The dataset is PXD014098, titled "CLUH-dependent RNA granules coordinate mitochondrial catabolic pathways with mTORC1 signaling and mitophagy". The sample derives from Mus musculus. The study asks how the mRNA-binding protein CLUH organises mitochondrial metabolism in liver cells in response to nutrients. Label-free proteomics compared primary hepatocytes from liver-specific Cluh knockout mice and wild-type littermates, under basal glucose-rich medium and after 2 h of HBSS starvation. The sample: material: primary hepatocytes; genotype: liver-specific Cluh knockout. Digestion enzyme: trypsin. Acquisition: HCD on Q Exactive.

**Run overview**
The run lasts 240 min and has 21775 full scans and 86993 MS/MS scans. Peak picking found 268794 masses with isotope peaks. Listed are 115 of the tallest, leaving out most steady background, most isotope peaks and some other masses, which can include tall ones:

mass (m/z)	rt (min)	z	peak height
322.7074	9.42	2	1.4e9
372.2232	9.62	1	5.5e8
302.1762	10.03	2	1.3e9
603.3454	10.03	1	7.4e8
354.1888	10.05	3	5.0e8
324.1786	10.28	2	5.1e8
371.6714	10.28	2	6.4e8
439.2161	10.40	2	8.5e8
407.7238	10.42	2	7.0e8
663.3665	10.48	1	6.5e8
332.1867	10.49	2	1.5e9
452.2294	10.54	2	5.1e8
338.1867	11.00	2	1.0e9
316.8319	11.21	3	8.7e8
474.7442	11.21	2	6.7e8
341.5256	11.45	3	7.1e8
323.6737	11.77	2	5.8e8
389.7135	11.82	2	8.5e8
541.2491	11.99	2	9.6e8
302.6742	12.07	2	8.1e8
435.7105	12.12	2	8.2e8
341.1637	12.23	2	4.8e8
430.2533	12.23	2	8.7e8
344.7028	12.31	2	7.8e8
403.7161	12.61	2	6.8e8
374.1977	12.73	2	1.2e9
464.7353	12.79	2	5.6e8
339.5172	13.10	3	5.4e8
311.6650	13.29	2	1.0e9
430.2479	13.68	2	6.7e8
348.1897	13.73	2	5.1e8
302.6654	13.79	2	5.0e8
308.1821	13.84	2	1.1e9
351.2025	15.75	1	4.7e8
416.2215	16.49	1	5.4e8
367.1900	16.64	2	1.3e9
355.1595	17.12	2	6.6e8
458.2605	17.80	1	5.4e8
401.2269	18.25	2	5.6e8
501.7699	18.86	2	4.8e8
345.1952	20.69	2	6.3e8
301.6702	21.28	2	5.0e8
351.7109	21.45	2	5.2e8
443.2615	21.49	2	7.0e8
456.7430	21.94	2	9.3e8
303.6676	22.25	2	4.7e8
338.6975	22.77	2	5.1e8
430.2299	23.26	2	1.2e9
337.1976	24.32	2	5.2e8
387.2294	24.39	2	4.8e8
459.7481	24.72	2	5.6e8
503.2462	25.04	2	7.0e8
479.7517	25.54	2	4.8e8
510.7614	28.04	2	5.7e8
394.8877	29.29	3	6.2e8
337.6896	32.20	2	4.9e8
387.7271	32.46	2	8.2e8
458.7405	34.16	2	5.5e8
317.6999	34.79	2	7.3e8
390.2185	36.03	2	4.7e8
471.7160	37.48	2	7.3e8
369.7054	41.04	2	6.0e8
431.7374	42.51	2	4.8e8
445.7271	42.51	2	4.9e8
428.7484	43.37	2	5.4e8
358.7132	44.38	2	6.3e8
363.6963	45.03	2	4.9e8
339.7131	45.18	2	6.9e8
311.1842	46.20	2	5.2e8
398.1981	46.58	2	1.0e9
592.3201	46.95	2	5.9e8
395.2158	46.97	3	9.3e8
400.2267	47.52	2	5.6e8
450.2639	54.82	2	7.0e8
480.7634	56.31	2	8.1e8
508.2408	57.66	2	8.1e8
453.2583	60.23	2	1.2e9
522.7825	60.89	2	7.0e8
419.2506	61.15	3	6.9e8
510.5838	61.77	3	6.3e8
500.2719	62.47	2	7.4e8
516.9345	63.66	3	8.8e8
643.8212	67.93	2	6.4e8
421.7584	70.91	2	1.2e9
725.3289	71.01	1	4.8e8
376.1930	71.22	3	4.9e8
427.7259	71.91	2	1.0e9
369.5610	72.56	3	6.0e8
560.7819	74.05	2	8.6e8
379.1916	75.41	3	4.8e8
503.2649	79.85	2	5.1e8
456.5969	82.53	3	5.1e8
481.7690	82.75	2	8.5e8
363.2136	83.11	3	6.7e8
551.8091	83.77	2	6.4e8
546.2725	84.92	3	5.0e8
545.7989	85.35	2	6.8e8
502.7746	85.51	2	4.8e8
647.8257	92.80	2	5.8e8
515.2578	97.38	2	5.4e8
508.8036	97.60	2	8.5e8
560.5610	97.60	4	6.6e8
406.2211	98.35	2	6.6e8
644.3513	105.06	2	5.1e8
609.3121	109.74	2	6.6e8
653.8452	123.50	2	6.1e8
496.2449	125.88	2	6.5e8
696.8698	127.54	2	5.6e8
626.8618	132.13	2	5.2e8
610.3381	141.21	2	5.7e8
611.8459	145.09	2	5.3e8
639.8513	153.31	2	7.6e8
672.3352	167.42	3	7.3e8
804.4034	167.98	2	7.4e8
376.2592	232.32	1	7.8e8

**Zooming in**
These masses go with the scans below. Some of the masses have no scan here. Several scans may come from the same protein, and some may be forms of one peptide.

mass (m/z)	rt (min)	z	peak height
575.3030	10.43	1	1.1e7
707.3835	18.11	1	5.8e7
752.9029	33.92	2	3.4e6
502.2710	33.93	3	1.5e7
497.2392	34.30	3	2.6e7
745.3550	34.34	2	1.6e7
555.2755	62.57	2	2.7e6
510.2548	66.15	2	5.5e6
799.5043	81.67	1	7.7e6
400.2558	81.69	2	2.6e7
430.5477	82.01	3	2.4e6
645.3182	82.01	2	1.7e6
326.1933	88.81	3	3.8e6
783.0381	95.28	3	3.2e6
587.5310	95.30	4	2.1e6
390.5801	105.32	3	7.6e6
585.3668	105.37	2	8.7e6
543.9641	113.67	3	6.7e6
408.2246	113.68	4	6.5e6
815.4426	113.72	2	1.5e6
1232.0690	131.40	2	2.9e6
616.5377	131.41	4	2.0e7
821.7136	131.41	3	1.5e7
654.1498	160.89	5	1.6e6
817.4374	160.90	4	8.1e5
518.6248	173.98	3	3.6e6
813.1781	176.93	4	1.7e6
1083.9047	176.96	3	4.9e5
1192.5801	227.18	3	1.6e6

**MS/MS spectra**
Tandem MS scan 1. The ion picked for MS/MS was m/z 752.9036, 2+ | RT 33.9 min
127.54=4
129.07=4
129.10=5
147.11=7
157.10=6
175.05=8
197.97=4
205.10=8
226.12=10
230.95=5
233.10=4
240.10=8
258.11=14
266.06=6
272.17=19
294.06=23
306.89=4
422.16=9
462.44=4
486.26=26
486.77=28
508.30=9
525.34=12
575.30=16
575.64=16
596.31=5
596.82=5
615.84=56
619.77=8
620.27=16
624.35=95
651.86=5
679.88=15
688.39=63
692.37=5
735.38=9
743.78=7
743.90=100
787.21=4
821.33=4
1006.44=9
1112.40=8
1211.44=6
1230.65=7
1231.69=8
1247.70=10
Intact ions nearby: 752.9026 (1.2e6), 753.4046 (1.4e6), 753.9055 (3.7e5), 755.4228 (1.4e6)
Proposed sequence: EQPQLQQQPRPR (fairly confident)
Labelled peaks: QP internal 226.12, b2-H2O 240.10, b2 258.11, y2 272.17, y4-NH3 508.30, y4 525.34, b5 596.31, y10-NH3++ 615.84, y10++ 624.35, y11-NH3++ 679.88, y11++ 688.39, prec-H2O++ 743.90, y10 1247.70

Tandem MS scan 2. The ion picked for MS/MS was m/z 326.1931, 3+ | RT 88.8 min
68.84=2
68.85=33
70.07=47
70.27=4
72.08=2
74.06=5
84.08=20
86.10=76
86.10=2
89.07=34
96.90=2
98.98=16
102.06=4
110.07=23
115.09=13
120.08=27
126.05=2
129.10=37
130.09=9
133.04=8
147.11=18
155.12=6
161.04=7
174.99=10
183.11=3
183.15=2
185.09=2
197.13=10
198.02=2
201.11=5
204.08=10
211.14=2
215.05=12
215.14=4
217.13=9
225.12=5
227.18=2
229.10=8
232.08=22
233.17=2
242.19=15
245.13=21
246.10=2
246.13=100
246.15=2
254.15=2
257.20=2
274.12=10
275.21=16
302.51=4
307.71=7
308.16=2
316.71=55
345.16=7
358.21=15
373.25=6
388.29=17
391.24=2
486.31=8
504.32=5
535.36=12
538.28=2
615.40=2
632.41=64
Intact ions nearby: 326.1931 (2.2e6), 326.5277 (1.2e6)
Proposed sequence: AC(cam)IPFLKK (confident)
Labelled peaks: immonium P 70.07, y1++ 74.06, immonium K-NH3 84.08, immonium L/I 86.10, immonium F 120.08, y1-H2O 129.10, y1-NH3 130.09, immonium C(cam) 133.04, y1 147.11, IP-CO internal 183.15, a2 204.08, IP internal 211.14, PF-CO internal 217.13, b2 232.08, LK internal 242.19, PF internal 245.13, C(cam)I-CO internal 246.13, y2-H2O 257.20, C(cam)I internal 274.12, y2 275.21, y7+++ 302.51, y5++ 316.71, b3 345.16, IPF internal 358.21, y6++ 373.25, y3 388.29, PFLK internal 486.31, y4 535.36, y5 632.41

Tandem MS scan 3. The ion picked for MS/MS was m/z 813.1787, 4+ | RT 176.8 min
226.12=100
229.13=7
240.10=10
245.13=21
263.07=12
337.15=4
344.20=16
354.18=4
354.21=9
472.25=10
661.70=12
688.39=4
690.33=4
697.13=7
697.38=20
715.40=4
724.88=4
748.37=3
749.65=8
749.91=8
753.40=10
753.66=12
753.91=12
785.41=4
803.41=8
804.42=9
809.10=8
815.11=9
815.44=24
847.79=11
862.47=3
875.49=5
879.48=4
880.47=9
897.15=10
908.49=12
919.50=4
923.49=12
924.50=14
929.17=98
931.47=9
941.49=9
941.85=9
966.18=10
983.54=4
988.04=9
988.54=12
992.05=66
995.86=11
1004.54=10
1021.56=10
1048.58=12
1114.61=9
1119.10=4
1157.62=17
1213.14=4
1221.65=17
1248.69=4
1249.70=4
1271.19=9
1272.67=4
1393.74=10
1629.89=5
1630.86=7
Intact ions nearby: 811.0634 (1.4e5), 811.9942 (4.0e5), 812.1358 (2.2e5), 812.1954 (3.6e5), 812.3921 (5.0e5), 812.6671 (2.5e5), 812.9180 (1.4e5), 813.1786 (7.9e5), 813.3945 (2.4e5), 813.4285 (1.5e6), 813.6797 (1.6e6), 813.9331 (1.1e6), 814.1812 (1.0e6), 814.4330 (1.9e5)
Proposed sequence: (pyro)-QQPQPFVQSMLPQKPHFGAVEETFRIVK (fairly confident)
Labelled peaks: QP internal 226.12, b2 240.10, PF internal 245.13, b3 337.15, PFV internal 344.20, QPQ internal 354.18, PQK internal 354.21, QPFV internal 472.25, y17+++ 661.70, PFVQSM internal 690.33, y26++++ 753.40, y14++ 815.44, y22+++ 847.79, y7-NH3 875.49, y15++ 879.48, y24+++ 929.17, y17-NH3++ 983.54, y17++ 992.05, y8-NH3 1004.54, y8 1021.56, y18++ 1048.58, y20++ 1157.62, y21-NH3++ 1213.14, y21++ 1221.65, y11 1248.69, y11 isotope 1249.70, y22++ 1271.19, y14 1629.89

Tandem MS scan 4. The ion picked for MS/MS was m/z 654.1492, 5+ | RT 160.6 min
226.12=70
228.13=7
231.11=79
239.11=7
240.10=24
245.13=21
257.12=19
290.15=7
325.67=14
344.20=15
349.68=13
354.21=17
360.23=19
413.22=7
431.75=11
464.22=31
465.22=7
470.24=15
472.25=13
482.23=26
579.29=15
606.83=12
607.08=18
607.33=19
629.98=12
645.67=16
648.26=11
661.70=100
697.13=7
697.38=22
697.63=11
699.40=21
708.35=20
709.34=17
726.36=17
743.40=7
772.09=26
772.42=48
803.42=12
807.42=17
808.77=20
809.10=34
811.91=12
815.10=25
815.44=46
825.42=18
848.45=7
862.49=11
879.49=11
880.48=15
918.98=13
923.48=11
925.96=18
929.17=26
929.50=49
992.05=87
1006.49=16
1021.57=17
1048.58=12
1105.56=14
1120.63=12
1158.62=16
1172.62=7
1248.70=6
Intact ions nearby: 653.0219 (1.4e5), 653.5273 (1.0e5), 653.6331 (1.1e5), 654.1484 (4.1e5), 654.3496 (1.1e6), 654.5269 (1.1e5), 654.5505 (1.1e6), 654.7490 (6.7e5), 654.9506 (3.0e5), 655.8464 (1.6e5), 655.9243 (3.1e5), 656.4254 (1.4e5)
Compared with scan 3, this peptide measures about 17.02 Da heavier. Recurring here: scan 3's y8, y11, y14++, y15++, y17++, y17+++, y18++ and y24+++. Moved by the same mass: that scan's b2 to 257.12.
Proposed sequence: QQPQPFVQSMLPQKPHFGAVEETFRIVK (fairly confident)
Labelled peaks: QP internal 226.12, VQ internal 228.13, b2-H2O 239.11, b2-NH3 240.10, PF internal 245.13, b2 257.12, PFV internal 344.20, PQK internal 354.21, b4-H2O 464.22, PQPF internal 470.24, QPFV internal 472.25, b4 482.23, b5 579.29, y17+++ 661.70, y18+++ 699.40, b6-H2O 708.35, b6-NH3 709.34, b6 726.36, y20+++ 772.09, b7-H2O 807.42, y14++ 815.44, b7 825.42, y15++ 879.49, y24+++ 929.17, y24+++ isotope 929.50, y17++ 992.05, y8 1021.57, y18++ 1048.58, y9 1120.63, y11 1248.70

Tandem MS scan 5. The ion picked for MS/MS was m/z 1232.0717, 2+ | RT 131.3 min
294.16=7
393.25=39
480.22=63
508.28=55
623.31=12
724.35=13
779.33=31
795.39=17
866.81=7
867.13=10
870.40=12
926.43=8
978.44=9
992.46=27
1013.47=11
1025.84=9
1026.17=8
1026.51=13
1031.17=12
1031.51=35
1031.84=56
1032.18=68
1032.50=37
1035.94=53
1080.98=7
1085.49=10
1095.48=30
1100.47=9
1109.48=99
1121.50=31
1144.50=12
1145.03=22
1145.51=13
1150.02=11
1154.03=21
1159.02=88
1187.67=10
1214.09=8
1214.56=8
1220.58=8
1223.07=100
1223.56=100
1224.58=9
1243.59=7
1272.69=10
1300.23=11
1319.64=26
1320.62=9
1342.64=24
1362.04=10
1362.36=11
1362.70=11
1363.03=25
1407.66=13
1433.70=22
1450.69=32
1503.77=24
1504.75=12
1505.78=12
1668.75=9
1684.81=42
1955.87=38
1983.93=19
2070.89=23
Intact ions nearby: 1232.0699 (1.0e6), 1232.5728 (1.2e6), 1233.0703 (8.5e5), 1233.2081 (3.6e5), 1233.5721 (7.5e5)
Proposed sequence: VGHGEPSDRADVVMSMATDDFVK (confident)
Labelled peaks: b3 294.16, y3 393.25, b5 480.22, y4 508.28, y5 623.31, y6 724.35, b8 779.33, y7 795.39, b17++ 870.40, y8 926.43, b19++ 978.44, y18++ 992.46, y9 1013.47, b20++ 1035.94, y20++ 1085.49, b21-H2O++ 1100.47, b21++ 1109.48, b11 1121.50, y10 1144.50, y21-H2O++ 1145.03, y21-NH3++ 1145.51, b22-H2O++ 1150.02, y21++ 1154.03, b22++ 1159.02, b12 1220.58, prec-H2O++ 1223.07, prec-NH3++ 1223.56, b13 1319.64, y12 1342.64, b14 1450.69, b16 1668.75, y15 1684.81, b19 1955.87, y18 1983.93, b20 2070.89

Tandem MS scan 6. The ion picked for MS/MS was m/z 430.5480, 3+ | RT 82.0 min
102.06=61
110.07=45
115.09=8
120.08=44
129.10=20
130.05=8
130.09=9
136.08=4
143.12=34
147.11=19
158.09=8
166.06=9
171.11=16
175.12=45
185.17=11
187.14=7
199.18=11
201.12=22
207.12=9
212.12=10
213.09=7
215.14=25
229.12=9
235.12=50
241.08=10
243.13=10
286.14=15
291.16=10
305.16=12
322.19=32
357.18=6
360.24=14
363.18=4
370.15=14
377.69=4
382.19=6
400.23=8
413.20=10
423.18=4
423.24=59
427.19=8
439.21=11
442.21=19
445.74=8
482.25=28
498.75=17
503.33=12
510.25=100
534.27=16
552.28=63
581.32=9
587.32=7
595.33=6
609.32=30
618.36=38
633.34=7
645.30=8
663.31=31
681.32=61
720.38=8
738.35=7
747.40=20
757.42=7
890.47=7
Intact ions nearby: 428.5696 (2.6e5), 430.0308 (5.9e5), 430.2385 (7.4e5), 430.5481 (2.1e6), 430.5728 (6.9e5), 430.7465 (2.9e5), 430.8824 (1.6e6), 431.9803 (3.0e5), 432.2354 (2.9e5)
Proposed sequence: PHFGAVEETFR (confident)
Labelled peaks: immonium E 102.06, immonium H 110.07, immonium F 120.08, AV-CO internal 143.12, y1-NH3 158.09, AV internal 171.11, y1 175.12, VE-CO internal 201.12, a2 207.12, y3++ 212.12, VE internal 229.12, b2 235.12, b6++ 305.16, y2 322.19, GAVE internal 357.18, b3 382.19, HFGA internal 413.20, y3 423.24, b4 439.21, a5 482.25, b5 510.25, y4-H2O 534.27, y4 552.28, a6 581.32, b6 609.32, y5-H2O 663.31, y5 681.32, b7 738.35

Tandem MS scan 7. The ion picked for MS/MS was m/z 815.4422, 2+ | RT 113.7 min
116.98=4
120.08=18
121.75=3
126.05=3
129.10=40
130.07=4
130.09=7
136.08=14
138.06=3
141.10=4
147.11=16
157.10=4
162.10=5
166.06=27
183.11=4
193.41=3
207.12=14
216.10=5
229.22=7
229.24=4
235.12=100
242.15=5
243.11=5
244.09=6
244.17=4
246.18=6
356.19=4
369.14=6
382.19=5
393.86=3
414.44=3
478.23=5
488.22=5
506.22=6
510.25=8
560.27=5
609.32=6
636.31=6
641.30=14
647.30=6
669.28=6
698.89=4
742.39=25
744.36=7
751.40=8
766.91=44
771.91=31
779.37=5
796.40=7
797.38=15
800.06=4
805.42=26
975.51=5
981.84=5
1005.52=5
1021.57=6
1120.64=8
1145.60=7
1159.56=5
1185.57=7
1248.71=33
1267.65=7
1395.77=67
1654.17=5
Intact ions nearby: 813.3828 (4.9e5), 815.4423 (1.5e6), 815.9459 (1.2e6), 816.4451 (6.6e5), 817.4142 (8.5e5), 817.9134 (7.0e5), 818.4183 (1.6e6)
Relative to scan 6, the neutral mass is about 340.25 Da heavier. Recurring here: scan 6's b2, b3, b5 and b6. Shifted by that mass: scan 6's y5 to 1021.57 (y8 here).
Proposed sequence: PHFGAVEETFRIVK (confident)
Labelled peaks: immonium F 120.08, y1-H2O 129.10, y1-NH3 130.09, y1 147.11, a2 207.12, b2 235.12, y2 246.18, b3 382.19, b5 510.25, b6 609.32, b11++ 636.31, b13++ 742.39, y13++ 766.91, y8 1021.57, y9 1120.64, y11 1248.71, y12 1395.77

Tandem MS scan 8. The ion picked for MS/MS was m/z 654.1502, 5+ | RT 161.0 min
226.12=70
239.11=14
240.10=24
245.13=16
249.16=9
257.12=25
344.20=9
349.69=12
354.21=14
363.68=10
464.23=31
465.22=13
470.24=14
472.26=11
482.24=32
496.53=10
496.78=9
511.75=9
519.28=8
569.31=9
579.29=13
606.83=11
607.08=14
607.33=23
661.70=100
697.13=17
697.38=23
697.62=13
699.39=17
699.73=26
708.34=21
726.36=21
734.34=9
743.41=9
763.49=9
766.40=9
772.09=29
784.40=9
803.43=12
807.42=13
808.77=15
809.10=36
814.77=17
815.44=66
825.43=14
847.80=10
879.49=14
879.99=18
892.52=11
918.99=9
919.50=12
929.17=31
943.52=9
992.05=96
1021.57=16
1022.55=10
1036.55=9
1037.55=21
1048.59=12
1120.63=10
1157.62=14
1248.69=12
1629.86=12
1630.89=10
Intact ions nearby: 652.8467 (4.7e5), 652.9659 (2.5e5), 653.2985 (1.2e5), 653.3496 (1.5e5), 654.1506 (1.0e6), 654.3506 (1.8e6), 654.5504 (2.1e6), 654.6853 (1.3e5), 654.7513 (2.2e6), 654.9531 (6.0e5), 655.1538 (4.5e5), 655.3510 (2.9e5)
Same precursor as scan 4 and at about the same time. The peaks in common include that scan's y14++, y15++, y17++, y17+++, y18++, y18+++, y20+++ and y24+++.
Proposed sequence: QQPQPFVQSMLPQKPHFGAVEETFRIVK (confident)
Labelled peaks: QP internal 226.12, b2-H2O 239.11, b2-NH3 240.10, PF internal 245.13, b2 257.12, PFV internal 344.20, PQK internal 354.21, b4-H2O 464.23, PQPF internal 470.24, QPFV internal 472.26, b4 482.24, PQPFV internal 569.31, b5 579.29, y17+++ 661.70, y18+++ 699.39, y18+++ isotope 699.73, b6-H2O 708.34, b6 726.36, y6 763.49, y20+++ 772.09, b7-H2O 807.42, y21+++ 814.77, y14++ 815.44, b7 825.43, y22+++ 847.80, y15++ 879.49, y15++ isotope 879.99, y7 892.52, y24+++ 929.17, y16++ 943.52, y17++ 992.05, y8 1021.57, y18++ 1048.59, y9 1120.63, y20++ 1157.62, y11 1248.69, y14 1629.86

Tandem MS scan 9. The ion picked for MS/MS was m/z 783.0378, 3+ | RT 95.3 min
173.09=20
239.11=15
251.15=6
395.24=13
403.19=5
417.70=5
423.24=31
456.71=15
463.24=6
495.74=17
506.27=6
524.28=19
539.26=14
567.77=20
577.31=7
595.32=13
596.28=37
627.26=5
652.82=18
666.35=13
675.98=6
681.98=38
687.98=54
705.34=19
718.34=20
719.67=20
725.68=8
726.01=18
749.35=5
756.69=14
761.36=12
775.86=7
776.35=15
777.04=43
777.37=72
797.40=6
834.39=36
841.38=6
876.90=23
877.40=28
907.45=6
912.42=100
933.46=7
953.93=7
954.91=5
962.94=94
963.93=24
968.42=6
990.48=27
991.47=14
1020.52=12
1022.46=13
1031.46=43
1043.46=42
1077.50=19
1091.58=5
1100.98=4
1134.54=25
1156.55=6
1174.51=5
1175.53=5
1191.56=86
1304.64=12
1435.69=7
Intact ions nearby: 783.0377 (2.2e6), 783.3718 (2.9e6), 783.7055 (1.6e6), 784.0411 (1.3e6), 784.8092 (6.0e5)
Proposed sequence: TAIHTAAMDMLGGSGVENQC(cam)RK (confident)
Labelled peaks: b2 173.09, HT internal 239.11, IH internal 251.15, a4 395.24, y6++ 417.70, b4 423.24, b9++ 456.71, y3 463.24, y8++ 495.74, b5-H2O 506.27, b5 524.28, y9++ 539.26, y10++ 567.77, b6-H2O 577.31, b6 595.32, y11++ 596.28, y12++ 652.82, b7 666.35, y19+++ 687.98, y5 705.34, y13++ 718.34, y20+++ 725.68, y20+++ isotope 726.01, y21+++ 749.35, y14++ 775.86, prec-H2O+++ 777.04, prec-NH3+++ 777.37, b8 797.40, y6 834.39, y15++ 841.38, y16++ 876.90, y16++ isotope 877.40, b9 912.42, y7 933.46, y18-H2O++ 953.93, y18++ 962.94, y8 990.48, y19-H2O++ 1022.46, y19++ 1031.46, b10 1043.46, y9 1077.50, y10 1134.54, b11 1156.55, y11-NH3 1174.51, y11 1191.56, y12 1304.64, y13 1435.69

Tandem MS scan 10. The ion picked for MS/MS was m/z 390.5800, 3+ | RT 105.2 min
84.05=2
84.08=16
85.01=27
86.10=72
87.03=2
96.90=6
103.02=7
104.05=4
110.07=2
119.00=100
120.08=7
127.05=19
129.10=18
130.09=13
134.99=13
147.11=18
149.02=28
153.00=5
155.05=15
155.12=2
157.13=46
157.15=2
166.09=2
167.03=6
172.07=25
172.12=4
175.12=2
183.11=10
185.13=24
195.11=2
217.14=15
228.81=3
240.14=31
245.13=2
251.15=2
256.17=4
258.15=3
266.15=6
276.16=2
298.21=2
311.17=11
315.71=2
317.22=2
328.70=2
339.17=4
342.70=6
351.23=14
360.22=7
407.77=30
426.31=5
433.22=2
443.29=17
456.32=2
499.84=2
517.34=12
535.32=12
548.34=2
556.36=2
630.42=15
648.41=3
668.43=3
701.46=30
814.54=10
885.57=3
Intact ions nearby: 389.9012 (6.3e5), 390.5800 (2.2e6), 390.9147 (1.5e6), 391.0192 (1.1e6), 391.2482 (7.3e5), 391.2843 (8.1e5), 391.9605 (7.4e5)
Proposed sequence: GNIALAIKLEK (confident)
Labelled peaks: immonium E-H2O 84.05, immonium K-NH3 84.08, immonium L/I 86.10, y1-H2O 129.10, y1-NH3 130.09, y1 147.11, b2-NH3 155.05, b2 172.07, ALA internal 256.17, y2-H2O 258.15, y2 276.16, IAL internal 298.21, y5++ 315.71, b4-NH3 339.17, y6++ 351.23, y7++ 407.77, LAIK internal 426.31, y8++ 443.29, y9++ 499.84, y4 517.34, y10-NH3++ 548.34, y5 630.42, y6 701.46, y7 814.54, y8 885.57

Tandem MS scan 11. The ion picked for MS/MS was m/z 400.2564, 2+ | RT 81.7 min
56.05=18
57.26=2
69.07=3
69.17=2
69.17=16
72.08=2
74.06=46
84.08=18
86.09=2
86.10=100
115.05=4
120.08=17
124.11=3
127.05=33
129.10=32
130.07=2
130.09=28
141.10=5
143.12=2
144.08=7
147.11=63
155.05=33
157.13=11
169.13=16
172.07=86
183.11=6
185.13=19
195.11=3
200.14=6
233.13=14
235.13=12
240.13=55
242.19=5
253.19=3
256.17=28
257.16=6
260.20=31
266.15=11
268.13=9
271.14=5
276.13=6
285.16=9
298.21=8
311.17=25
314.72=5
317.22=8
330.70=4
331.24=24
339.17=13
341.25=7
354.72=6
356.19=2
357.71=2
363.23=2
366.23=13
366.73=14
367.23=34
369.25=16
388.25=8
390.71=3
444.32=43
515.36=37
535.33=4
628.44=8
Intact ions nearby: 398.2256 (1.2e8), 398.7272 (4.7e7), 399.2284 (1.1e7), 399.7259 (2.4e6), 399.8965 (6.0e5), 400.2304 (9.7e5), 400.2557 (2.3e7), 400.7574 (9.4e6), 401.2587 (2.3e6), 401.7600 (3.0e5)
Compared with scan 10, the neutral mass is about 370.22 Da lighter. Shared peaks include that scan's b2 and y1. Moved by the same mass, divided by the ion's charge: that scan's y5 to 260.20 (y2 here), y6 to 331.24 (y3 here), y7 to 444.32 (y4 here), y8 to 515.36 (y5 here), y9++ to 314.72 (y6++ here).
Proposed sequence: GNIALAIK (confident)
Labelled peaks: immonium K-NH3 84.08, immonium L/I 86.10, y1-H2O 129.10, y1-NH3 130.09, a2 144.08, y1 147.11, b2-NH3 155.05, IA-CO internal 157.13, b2 172.07, IA internal 185.13, y2-H2O 242.19, ALA internal 256.17, a3 257.16, y2 260.20, b3-NH3 268.13, b3 285.16, IAL internal 298.21, y6++ 314.72, y3 331.24, b4-NH3 339.17, b4 356.19, y7-NH3++ 363.23, IALA internal 369.25, y4 444.32, y5 515.36, y6 628.44

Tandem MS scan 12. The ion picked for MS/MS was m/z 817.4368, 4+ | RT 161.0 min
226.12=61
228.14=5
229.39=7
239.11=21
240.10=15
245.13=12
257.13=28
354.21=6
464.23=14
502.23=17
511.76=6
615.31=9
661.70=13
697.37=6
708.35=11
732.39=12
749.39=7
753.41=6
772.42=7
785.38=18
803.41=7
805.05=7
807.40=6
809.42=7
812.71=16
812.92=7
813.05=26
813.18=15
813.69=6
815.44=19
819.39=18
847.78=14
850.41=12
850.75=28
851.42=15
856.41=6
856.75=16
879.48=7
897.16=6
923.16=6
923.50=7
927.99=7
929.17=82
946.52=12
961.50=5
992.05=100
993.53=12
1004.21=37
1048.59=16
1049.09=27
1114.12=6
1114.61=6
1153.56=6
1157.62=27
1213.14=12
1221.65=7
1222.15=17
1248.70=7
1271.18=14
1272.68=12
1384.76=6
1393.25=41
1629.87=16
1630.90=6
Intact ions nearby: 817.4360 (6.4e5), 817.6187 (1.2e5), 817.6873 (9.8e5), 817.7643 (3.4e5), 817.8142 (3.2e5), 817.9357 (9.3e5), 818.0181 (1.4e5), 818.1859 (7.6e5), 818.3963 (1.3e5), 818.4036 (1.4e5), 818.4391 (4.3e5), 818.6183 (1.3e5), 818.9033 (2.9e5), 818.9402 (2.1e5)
The same neutral mass as scan 8, at another charge and at about the same time. Shared peaks include scan 8's y11, y14, y14++, y17++, y17+++, y18++, y20++ and y24+++.
Proposed sequence: QQPQPFVQSMLPQKPHFGAVEETFRIVK (fairly confident)
Labelled peaks: QP internal 226.12, VQ internal 228.14, b2-H2O 239.11, b2-NH3 240.10, PF internal 245.13, b2 257.13, PQK internal 354.21, b4-H2O 464.23, y17+++ 661.70, b6-H2O 708.35, b20+++ 749.39, y26++++ 753.41, prec-H2O++++ 812.92, prec-NH3++++ 813.18, y14++ 815.44, y24+++ 929.17, y17++ 992.05, y26+++ 1004.21, y18++ 1048.59, y18++ isotope 1049.09, y19++ 1114.12, b10-H2O 1153.56, y20++ 1157.62, y21-NH3++ 1213.14, y21++ 1221.65, y21++ isotope 1222.15, y11 1248.70, y22++ 1271.18, y24++ 1393.25, y14 1629.87

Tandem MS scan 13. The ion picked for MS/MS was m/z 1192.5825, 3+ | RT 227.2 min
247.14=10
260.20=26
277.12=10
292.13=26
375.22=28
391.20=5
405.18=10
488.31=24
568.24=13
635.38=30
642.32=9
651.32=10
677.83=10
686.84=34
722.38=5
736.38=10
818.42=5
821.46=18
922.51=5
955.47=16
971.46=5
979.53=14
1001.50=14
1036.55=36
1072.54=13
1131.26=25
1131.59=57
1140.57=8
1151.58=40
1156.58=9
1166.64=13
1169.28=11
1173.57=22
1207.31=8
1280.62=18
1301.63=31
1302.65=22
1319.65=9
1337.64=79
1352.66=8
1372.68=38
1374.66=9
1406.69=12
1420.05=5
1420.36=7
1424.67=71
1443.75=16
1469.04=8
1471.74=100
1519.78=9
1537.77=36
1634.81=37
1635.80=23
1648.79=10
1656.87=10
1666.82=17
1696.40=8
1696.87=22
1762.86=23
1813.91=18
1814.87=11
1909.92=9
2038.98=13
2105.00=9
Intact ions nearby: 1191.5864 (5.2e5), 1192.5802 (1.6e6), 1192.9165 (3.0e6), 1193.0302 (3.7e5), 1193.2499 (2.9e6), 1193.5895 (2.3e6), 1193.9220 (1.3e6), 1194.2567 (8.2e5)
Proposed sequence: DSLSDEVVRATQAVYQFELSGEDGGTWFLDLK (confident)
Labelled peaks: y2 260.20, FE internal 277.12, YQ internal 292.13, y3 375.22, VYQ internal 391.20, QFE internal 405.18, y4 488.31, YQFE internal 568.24, y5 635.38, b12-H2O++ 642.32, b12++ 651.32, b13-H2O++ 677.83, b13++ 686.84, b14++ 736.38, y6 821.46, y7 922.51, b17++ 955.47, y17++ 971.46, y8 979.53, b9 1001.50, y9 1036.55, b10 1072.54, y10 1151.58, b11 1173.57, y11 1280.62, b12 1301.63, y12 1337.64, b13 1372.68, y13 1424.67, a14 1443.75, b14 1471.74, y14 1537.77, b15 1634.81, y15-H2O 1648.79, y15 1666.82, b16 1762.86, b17 1909.92, b18 2038.98, y18 2105.00

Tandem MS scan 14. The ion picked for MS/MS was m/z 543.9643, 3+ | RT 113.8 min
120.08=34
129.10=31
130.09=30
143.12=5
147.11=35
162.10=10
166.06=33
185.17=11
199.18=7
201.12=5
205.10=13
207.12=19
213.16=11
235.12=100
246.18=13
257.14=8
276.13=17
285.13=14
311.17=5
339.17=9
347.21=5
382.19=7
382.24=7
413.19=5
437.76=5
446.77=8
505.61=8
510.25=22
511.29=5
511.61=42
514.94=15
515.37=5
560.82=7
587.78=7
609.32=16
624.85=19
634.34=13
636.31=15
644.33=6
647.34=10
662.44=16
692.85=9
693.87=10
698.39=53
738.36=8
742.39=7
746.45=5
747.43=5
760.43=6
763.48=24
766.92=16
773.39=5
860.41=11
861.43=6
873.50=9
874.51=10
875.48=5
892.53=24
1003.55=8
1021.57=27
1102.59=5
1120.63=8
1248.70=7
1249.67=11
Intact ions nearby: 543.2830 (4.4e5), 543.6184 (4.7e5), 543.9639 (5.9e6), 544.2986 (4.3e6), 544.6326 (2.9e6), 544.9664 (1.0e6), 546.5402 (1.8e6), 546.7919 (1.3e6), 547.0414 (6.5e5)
The same neutral mass as scan 7, at another charge and at about the same time. Recurring here: scan 7's b11++, b13++, y1, y2, y8, y9, y11 and y13++.
Proposed sequence: PHFGAVEETFRIVK (confident)
Labelled peaks: immonium F 120.08, y1-H2O 129.10, y1-NH3 130.09, y1 147.11, IV-CO internal 185.17, FG internal 205.10, a2 207.12, IV internal 213.16, b2 235.12, y2 246.18, HF-CO internal 257.14, FGA internal 276.13, HF internal 285.13, b3 382.19, HFGA internal 413.19, y7-H2O++ 437.76, y7++ 446.77, b5 510.25, y8++ 511.29, y13+++ 511.61, y4 515.37, y9++ 560.82, b6 609.32, y11++ 624.85, b11++ 636.31, y5 662.44, b12++ 692.85, y12++ 698.39, b7 738.36, b13++ 742.39, y6 763.48, y13++ 766.92, y7-H2O 874.51, y7 892.53, y8-H2O 1003.55, y8 1021.57, y9 1120.63, y11 1248.70

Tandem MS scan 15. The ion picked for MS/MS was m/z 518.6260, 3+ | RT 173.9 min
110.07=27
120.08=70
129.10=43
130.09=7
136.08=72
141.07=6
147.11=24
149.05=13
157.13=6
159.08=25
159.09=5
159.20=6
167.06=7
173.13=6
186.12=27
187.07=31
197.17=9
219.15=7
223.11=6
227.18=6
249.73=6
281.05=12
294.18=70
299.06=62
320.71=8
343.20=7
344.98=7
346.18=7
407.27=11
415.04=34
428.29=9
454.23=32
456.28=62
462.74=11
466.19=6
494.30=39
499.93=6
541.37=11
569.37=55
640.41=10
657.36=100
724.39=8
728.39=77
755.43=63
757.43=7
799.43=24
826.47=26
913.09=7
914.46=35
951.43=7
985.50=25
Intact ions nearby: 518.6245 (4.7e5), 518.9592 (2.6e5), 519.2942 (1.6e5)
Proposed sequence: KVDIIADAAYSIFK (confident)
Labelled peaks: immonium F 120.08, y1-H2O 129.10, y1-NH3 130.09, immonium Y 136.08, y1 147.11, AD-CO internal 159.08, AD internal 187.07, II internal 227.18, y2 294.18, b6++ 320.71, b3 343.20, y3 407.27, a4 428.29, b4 456.28, y4 494.30, a5 541.37, b5 569.37, b6 640.41, y5 657.36, y6 728.39, b7 755.43, y7 799.43, b8 826.47, y8 914.46, y9 985.50

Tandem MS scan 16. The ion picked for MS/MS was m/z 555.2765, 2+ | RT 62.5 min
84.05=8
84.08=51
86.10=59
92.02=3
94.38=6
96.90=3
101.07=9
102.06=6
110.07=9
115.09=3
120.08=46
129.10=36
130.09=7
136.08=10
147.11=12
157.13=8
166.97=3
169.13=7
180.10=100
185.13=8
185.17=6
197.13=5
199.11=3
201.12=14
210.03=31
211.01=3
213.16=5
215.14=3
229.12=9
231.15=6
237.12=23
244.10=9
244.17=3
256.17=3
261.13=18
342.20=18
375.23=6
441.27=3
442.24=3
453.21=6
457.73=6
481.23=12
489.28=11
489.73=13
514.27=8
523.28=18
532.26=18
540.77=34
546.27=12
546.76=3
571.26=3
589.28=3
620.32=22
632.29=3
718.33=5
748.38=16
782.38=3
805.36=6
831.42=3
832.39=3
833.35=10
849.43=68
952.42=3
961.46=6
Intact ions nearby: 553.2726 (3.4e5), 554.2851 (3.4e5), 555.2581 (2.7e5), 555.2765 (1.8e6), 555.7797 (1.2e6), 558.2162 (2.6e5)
Proposed sequence: LM(ox)TQMNSRL (confident)
Labelled peaks: immonium Q-NH3 84.05, immonium L/I 86.10, immonium Q 101.07, b2-CH4SO 197.13, b2 261.13, y3 375.23, y4 489.28, b8++ 489.73, prec-CH4SO++ 523.28, prec-H2O++ 546.27, prec-NH3++ 546.76, y5 620.32, y6 748.38, y7-H2O 831.42, y7-NH3 832.39, y7 849.43

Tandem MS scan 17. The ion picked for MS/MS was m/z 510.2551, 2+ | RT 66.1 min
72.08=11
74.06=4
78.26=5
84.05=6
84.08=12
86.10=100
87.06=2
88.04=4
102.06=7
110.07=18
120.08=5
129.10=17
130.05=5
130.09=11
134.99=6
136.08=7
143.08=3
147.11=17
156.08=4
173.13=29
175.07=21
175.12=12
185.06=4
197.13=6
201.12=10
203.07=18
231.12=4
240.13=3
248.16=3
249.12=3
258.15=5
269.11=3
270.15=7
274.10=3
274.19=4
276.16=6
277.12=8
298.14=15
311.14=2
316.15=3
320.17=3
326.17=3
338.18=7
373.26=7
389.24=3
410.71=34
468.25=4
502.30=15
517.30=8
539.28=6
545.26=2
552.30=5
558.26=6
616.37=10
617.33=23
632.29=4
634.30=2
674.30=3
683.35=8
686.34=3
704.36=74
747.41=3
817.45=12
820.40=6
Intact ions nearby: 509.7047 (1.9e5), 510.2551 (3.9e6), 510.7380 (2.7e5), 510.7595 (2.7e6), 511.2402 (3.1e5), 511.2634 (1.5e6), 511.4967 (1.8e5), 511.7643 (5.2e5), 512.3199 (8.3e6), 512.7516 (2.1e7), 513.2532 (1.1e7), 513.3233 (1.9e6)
Proposed sequence: DSLSDEVVR (confident)
Labelled peaks: immonium V 72.08, immonium E-H2O 84.05, immonium L/I 86.10, a1 88.04, immonium E 102.06, a2 175.07, y1 175.12, b2-H2O 185.06, b2 203.07, y2 274.19, b3-H2O 298.14, b3 316.15, y3 373.26, y4 502.30, y5 617.33, y6-H2O 686.34, y6 704.36, y7 817.45
Probably co-isolated: SLHMYLEK (2+), giving y1 147.11, b2 201.12, y2 276.16, b3 338.18, y3 389.24, y4 552.30, b5 632.29, y5 683.35, y6 820.40

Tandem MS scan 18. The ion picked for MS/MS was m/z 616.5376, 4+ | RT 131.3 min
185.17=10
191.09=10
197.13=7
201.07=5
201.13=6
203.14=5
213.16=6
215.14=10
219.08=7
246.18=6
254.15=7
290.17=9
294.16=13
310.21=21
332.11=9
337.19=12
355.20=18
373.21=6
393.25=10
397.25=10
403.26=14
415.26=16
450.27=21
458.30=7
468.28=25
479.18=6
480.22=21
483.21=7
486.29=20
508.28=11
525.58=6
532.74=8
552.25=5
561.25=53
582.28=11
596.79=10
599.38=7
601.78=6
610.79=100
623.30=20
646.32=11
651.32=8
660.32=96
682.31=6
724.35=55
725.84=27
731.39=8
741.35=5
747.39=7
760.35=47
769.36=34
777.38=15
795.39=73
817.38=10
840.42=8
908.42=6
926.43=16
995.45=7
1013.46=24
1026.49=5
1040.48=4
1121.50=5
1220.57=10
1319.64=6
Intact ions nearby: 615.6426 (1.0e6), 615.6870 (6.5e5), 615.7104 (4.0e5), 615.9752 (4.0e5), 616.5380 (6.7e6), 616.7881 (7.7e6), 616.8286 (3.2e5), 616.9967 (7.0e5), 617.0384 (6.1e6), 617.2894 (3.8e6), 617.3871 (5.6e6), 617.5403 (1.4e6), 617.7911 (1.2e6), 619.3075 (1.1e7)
The same neutral mass as scan 5, at another charge and at about the same time. Shared peaks include that scan's b13, y3, y4, y5, y6, y7, y8 and y9.
Proposed sequence: VGHGEPSDRADVVMSMATDDFVK (confident)
Labelled peaks: MS-CO internal 191.09, y3++ 197.13, MS-H2O internal 201.07, MS internal 219.08, y2 246.18, b3 294.16, TDD internal 332.11, y3 393.25, TDDF internal 479.18, b5 480.22, y4 508.28, b11-H2O++ 552.25, b11++ 561.25, b12-H2O++ 601.78, b12++ 610.79, y5 623.30, b13-H2O++ 651.32, b13++ 660.32, y6 724.35, b14++ 725.84, b15-H2O++ 760.35, b15++ 769.36, y7-H2O 777.38, y7 795.39, y8-H2O 908.42, y8 926.43, y9-H2O 995.45, y9 1013.46, b11 1121.50, b12 1220.57, b13 1319.64

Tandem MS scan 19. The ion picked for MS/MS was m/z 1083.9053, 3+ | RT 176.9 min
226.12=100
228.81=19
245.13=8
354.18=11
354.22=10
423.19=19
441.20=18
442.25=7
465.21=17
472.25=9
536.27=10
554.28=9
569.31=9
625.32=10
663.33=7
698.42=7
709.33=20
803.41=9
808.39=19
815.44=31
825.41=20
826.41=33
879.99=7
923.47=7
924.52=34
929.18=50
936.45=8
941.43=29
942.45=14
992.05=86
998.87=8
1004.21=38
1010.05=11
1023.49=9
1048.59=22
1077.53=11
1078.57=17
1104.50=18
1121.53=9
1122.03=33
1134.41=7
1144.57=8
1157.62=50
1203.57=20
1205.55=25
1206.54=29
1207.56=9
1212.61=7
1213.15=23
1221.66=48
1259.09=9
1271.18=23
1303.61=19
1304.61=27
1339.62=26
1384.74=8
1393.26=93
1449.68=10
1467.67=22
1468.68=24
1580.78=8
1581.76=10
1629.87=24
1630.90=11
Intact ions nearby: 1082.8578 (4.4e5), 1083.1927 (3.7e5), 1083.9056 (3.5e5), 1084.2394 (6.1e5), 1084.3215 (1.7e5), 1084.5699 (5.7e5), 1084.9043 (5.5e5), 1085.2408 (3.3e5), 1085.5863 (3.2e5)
Same neutral mass as scan 3, in a different charge state and at about the same time. Recurring here: scan 3's y14, y14++, y17++, y18++, y20++, y21++ and y22++.
Proposed sequence: (pyro)-QQPQPFVQSMLPQKPHFGAVEETFRIVK (fairly confident)
Labelled peaks: QPQ internal 354.18, PQK internal 354.22, b4 465.21, QPFV internal 472.25, PQPFV internal 569.31, b6 709.33, b7 808.39, y14++ 815.44, b8 936.45, y17++ 992.05, y26+++ 1004.21, b9 1023.49, y18++ 1048.59, y20++ 1157.62, y21-NH3++ 1213.15, y21++ 1221.66, y22++ 1271.18, y24-NH3++ 1384.74, y24++ 1393.26, y14 1629.87

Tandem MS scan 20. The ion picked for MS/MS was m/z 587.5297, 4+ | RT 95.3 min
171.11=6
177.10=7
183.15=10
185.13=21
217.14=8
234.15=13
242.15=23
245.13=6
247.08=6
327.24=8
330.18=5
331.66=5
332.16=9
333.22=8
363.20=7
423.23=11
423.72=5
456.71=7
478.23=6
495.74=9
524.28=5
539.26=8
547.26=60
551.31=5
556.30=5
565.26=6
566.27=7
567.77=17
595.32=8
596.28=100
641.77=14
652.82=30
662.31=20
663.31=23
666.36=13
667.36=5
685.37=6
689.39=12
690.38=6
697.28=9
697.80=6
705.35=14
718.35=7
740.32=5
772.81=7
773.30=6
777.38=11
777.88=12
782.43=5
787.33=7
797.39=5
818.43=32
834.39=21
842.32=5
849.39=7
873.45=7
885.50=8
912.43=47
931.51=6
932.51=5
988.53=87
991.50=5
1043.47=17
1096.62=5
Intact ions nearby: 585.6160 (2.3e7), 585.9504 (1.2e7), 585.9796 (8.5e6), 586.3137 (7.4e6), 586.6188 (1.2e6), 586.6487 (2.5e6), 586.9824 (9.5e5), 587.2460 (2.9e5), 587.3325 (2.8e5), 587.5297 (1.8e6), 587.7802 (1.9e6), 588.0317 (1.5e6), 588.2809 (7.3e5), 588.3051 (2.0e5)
Same neutral mass as scan 9, at another charge and at about the same time. Recurring here: scan 9's y5, y6, y8++, y9++, y10++, y11++, y12++ and y13++.
Proposed sequence: TAIHTAAMDMLGGSGVENQC(cam)RK (confident)
Labelled peaks: b4 423.23, b9++ 456.71, y8++ 495.74, b5 524.28, y9++ 539.26, y10++ 567.77, b6 595.32, y11++ 596.28, y12++ 652.82, b7 666.36, y5 705.35, y13++ 718.35, b8 797.39, y6 834.39, b9 912.43, b10 1043.47
Probably co-isolated: AIGLEDQIVSK (2+), giving b2 185.13, y2 234.15, b3 242.15, y3 333.22, y7 818.43, y8 931.51, y9 988.53

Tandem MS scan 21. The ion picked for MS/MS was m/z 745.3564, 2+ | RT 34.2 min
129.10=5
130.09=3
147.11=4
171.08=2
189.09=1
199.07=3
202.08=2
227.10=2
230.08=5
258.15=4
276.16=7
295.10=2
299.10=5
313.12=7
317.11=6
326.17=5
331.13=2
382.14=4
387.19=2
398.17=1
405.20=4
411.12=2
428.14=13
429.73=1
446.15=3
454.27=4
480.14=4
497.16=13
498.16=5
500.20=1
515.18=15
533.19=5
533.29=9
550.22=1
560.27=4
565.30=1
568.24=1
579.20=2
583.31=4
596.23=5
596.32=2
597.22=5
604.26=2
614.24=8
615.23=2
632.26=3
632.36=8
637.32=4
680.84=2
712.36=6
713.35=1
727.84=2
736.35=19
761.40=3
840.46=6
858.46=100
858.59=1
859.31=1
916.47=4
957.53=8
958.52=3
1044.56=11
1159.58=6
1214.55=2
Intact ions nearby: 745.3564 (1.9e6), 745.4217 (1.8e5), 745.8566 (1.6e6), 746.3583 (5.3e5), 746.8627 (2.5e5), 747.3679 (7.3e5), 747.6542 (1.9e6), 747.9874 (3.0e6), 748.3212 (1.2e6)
Proposed sequence: ESNDSVPEVKEEK (confident)
Labelled peaks: y1-H2O 129.10, y1-NH3 130.09, y1 147.11, a2 189.09, b2-H2O 199.07, SN internal 202.08, PE internal 227.10, ND internal 230.08, y2-H2O 258.15, y2 276.16, SND-H2O internal 299.10, b3-H2O 313.12, SND internal 317.11, VPE internal 326.17, b3 331.13, y3-H2O 387.19, y3 405.20, b4-H2O 428.14, y7++ 429.73, b4 446.15, PEVK internal 454.27, b5-H2O 515.18, b5 533.19, y4 533.29, PEVKE internal 583.31, a6 604.26, b6-H2O 614.24, b6-NH3 615.23, b6 632.26, y5 632.36, y11++ 637.32, y12++ 680.84, PEVKEE internal 712.36, prec-H2O++ 736.35, y6 761.40, y7-H2O 840.46, y7 858.46, y8 957.53, y9 1044.56, y10 1159.58, b11 1214.55

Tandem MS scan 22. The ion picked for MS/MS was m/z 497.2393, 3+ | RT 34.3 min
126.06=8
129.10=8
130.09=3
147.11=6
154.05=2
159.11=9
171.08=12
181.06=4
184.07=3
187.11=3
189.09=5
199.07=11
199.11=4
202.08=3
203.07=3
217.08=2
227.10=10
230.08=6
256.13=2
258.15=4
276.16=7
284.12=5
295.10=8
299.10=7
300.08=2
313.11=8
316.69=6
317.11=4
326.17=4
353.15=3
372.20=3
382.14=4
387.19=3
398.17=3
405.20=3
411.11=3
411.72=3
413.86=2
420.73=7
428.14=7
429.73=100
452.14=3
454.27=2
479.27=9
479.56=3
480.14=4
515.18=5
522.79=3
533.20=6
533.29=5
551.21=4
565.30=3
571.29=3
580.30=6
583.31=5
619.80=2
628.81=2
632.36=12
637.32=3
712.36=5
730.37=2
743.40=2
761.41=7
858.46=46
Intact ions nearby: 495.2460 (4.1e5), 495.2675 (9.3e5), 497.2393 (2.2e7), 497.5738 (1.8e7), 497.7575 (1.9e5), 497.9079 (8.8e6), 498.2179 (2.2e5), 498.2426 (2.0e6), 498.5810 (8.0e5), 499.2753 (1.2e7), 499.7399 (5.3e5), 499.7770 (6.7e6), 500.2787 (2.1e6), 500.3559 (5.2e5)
Same neutral mass as scan 21, at another charge and at about the same time. Recurring here: scan 21's y2, y3, y4, y5, y6, y7, y7++ and y11++.
Proposed sequence: ESNDSVPEVKEEK (confident)
Labelled peaks: y1-H2O 129.10, y1-NH3 130.09, y1 147.11, SV-CO internal 159.11, SN-H2O internal 184.07, SV internal 187.11, a2 189.09, b2-H2O 199.07, PE-CO internal 199.11, SN internal 202.08, DS internal 203.07, b2 217.08, PE internal 227.10, ND internal 230.08, y2-H2O 258.15, y2 276.16, SND-H2O internal 299.10, b3-H2O 313.11, y5++ 316.69, SND internal 317.11, VPE internal 326.17, y6-H2O++ 372.20, y3-H2O 387.19, y3 405.20, y7-H2O++ 420.73, b4-H2O 428.14, y7++ 429.73, PEVK internal 454.27, y8++ 479.27, b5-H2O 515.18, y9++ 522.79, y4 533.29, y10-H2O++ 571.29, y10++ 580.30, PEVKE internal 583.31, y11-NH3++ 628.81, y5 632.36, y11++ 637.32, PEVKEE internal 712.36, y6-H2O 743.40, y6 761.41, y7 858.46

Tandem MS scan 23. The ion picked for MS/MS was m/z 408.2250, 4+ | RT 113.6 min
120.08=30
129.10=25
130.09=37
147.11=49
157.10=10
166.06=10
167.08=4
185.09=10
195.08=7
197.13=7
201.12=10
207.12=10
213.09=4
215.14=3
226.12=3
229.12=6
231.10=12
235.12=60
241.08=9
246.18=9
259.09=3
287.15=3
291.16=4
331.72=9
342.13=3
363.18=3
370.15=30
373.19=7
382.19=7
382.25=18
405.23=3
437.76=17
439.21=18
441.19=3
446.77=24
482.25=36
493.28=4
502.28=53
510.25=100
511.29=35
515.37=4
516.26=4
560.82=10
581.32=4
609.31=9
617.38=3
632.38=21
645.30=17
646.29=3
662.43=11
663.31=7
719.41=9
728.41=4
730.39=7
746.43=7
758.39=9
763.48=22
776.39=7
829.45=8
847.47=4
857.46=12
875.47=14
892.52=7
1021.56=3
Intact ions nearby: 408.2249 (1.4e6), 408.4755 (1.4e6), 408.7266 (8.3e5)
The same neutral mass as scan 14, in a different charge state and at about the same time. The peaks in common include scan 14's y4, y5, y6, y7, y7++, y8, y8++ and y9++.
Proposed sequence: PHFGAVEETFRIVK (confident)
Labelled peaks: immonium F 120.08, y1-H2O 129.10, y1-NH3 130.09, y1 147.11, VE-CO internal 201.12, a2 207.12, ET-H2O internal 213.09, VE internal 229.12, ET internal 231.10, b2 235.12, EE-H2O internal 241.08, y2 246.18, EE internal 259.09, y5++ 331.72, b3 382.19, y6++ 382.25, TFR internal 405.23, y7-H2O++ 437.76, b4 439.21, y7++ 446.77, a5 482.25, y8-H2O++ 502.28, b5 510.25, y8++ 511.29, y4 515.37, y9++ 560.82, a6 581.32, b6 609.31, y5 662.43, y6 763.48, y7 892.52, y8 1021.56

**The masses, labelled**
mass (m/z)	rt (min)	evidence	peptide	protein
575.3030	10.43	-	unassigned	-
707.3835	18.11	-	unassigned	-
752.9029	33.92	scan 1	EQPQLQQQPRPR	Hsdl2
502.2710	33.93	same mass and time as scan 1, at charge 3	EQPQLQQQPRPR	Hsdl2
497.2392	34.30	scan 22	ESNDSVPEVKEEK	Hsdl2
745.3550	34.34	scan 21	ESNDSVPEVKEEK	Hsdl2
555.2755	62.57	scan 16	LM(ox)TQMNSRL	Hsdl2
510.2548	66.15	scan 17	DSLSDEVVR	Hsdl2
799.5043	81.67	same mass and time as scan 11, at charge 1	GNIALAIK	Hsdl2
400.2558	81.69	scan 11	GNIALAIK	Hsdl2
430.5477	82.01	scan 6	PHFGAVEETFR	Hsdl2
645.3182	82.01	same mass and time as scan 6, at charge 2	PHFGAVEETFR	Hsdl2
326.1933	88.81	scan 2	AC(cam)IPFLKK	Hsdl2
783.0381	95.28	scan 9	TAIHTAAMDMLGGSGVENQC(cam)RK	Hsdl2
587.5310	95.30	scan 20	TAIHTAAMDMLGGSGVENQC(cam)RK	Hsdl2
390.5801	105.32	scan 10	GNIALAIKLEK	Hsdl2
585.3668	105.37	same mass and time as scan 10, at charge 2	GNIALAIKLEK	Hsdl2
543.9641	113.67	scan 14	PHFGAVEETFRIVK	Hsdl2
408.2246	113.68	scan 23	PHFGAVEETFRIVK	Hsdl2
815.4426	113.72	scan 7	PHFGAVEETFRIVK	Hsdl2
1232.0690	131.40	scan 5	VGHGEPSDRADVVMSMATDDFVK	Hsdl2
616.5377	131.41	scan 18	VGHGEPSDRADVVMSMATDDFVK	Hsdl2
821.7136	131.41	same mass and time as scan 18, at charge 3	VGHGEPSDRADVVMSMATDDFVK	Hsdl2
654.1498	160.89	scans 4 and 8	QQPQPFVQSMLPQKPHFGAVEETFRIVK	Hsdl2
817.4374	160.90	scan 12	QQPQPFVQSMLPQKPHFGAVEETFRIVK	Hsdl2
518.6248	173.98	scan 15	KVDIIADAAYSIFK	Hsdl2
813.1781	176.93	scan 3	(pyro)-QQPQPFVQSMLPQKPHFGAVEETFRIVK	Hsdl2
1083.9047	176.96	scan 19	(pyro)-QQPQPFVQSMLPQKPHFGAVEETFRIVK	Hsdl2
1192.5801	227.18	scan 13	DSLSDEVVRATQAVYQFELSGEDGGTWFLDLK	Hsdl2

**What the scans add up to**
- Scans 1, 2, 3, 4, 5, 6, 7, 8, 9, 10, 11, 12, 13, 14, 15, 16, 17, 18, 19, 20, 21, 22 and 23: 14 peptides of Hydroxysteroid dehydrogenase-like protein 2 (Hsdl2, Q2TPA8). These scans cover residues 135-142, 199-233, 286-298, 351-422, 428-450 and 471-490 of its 490 residues.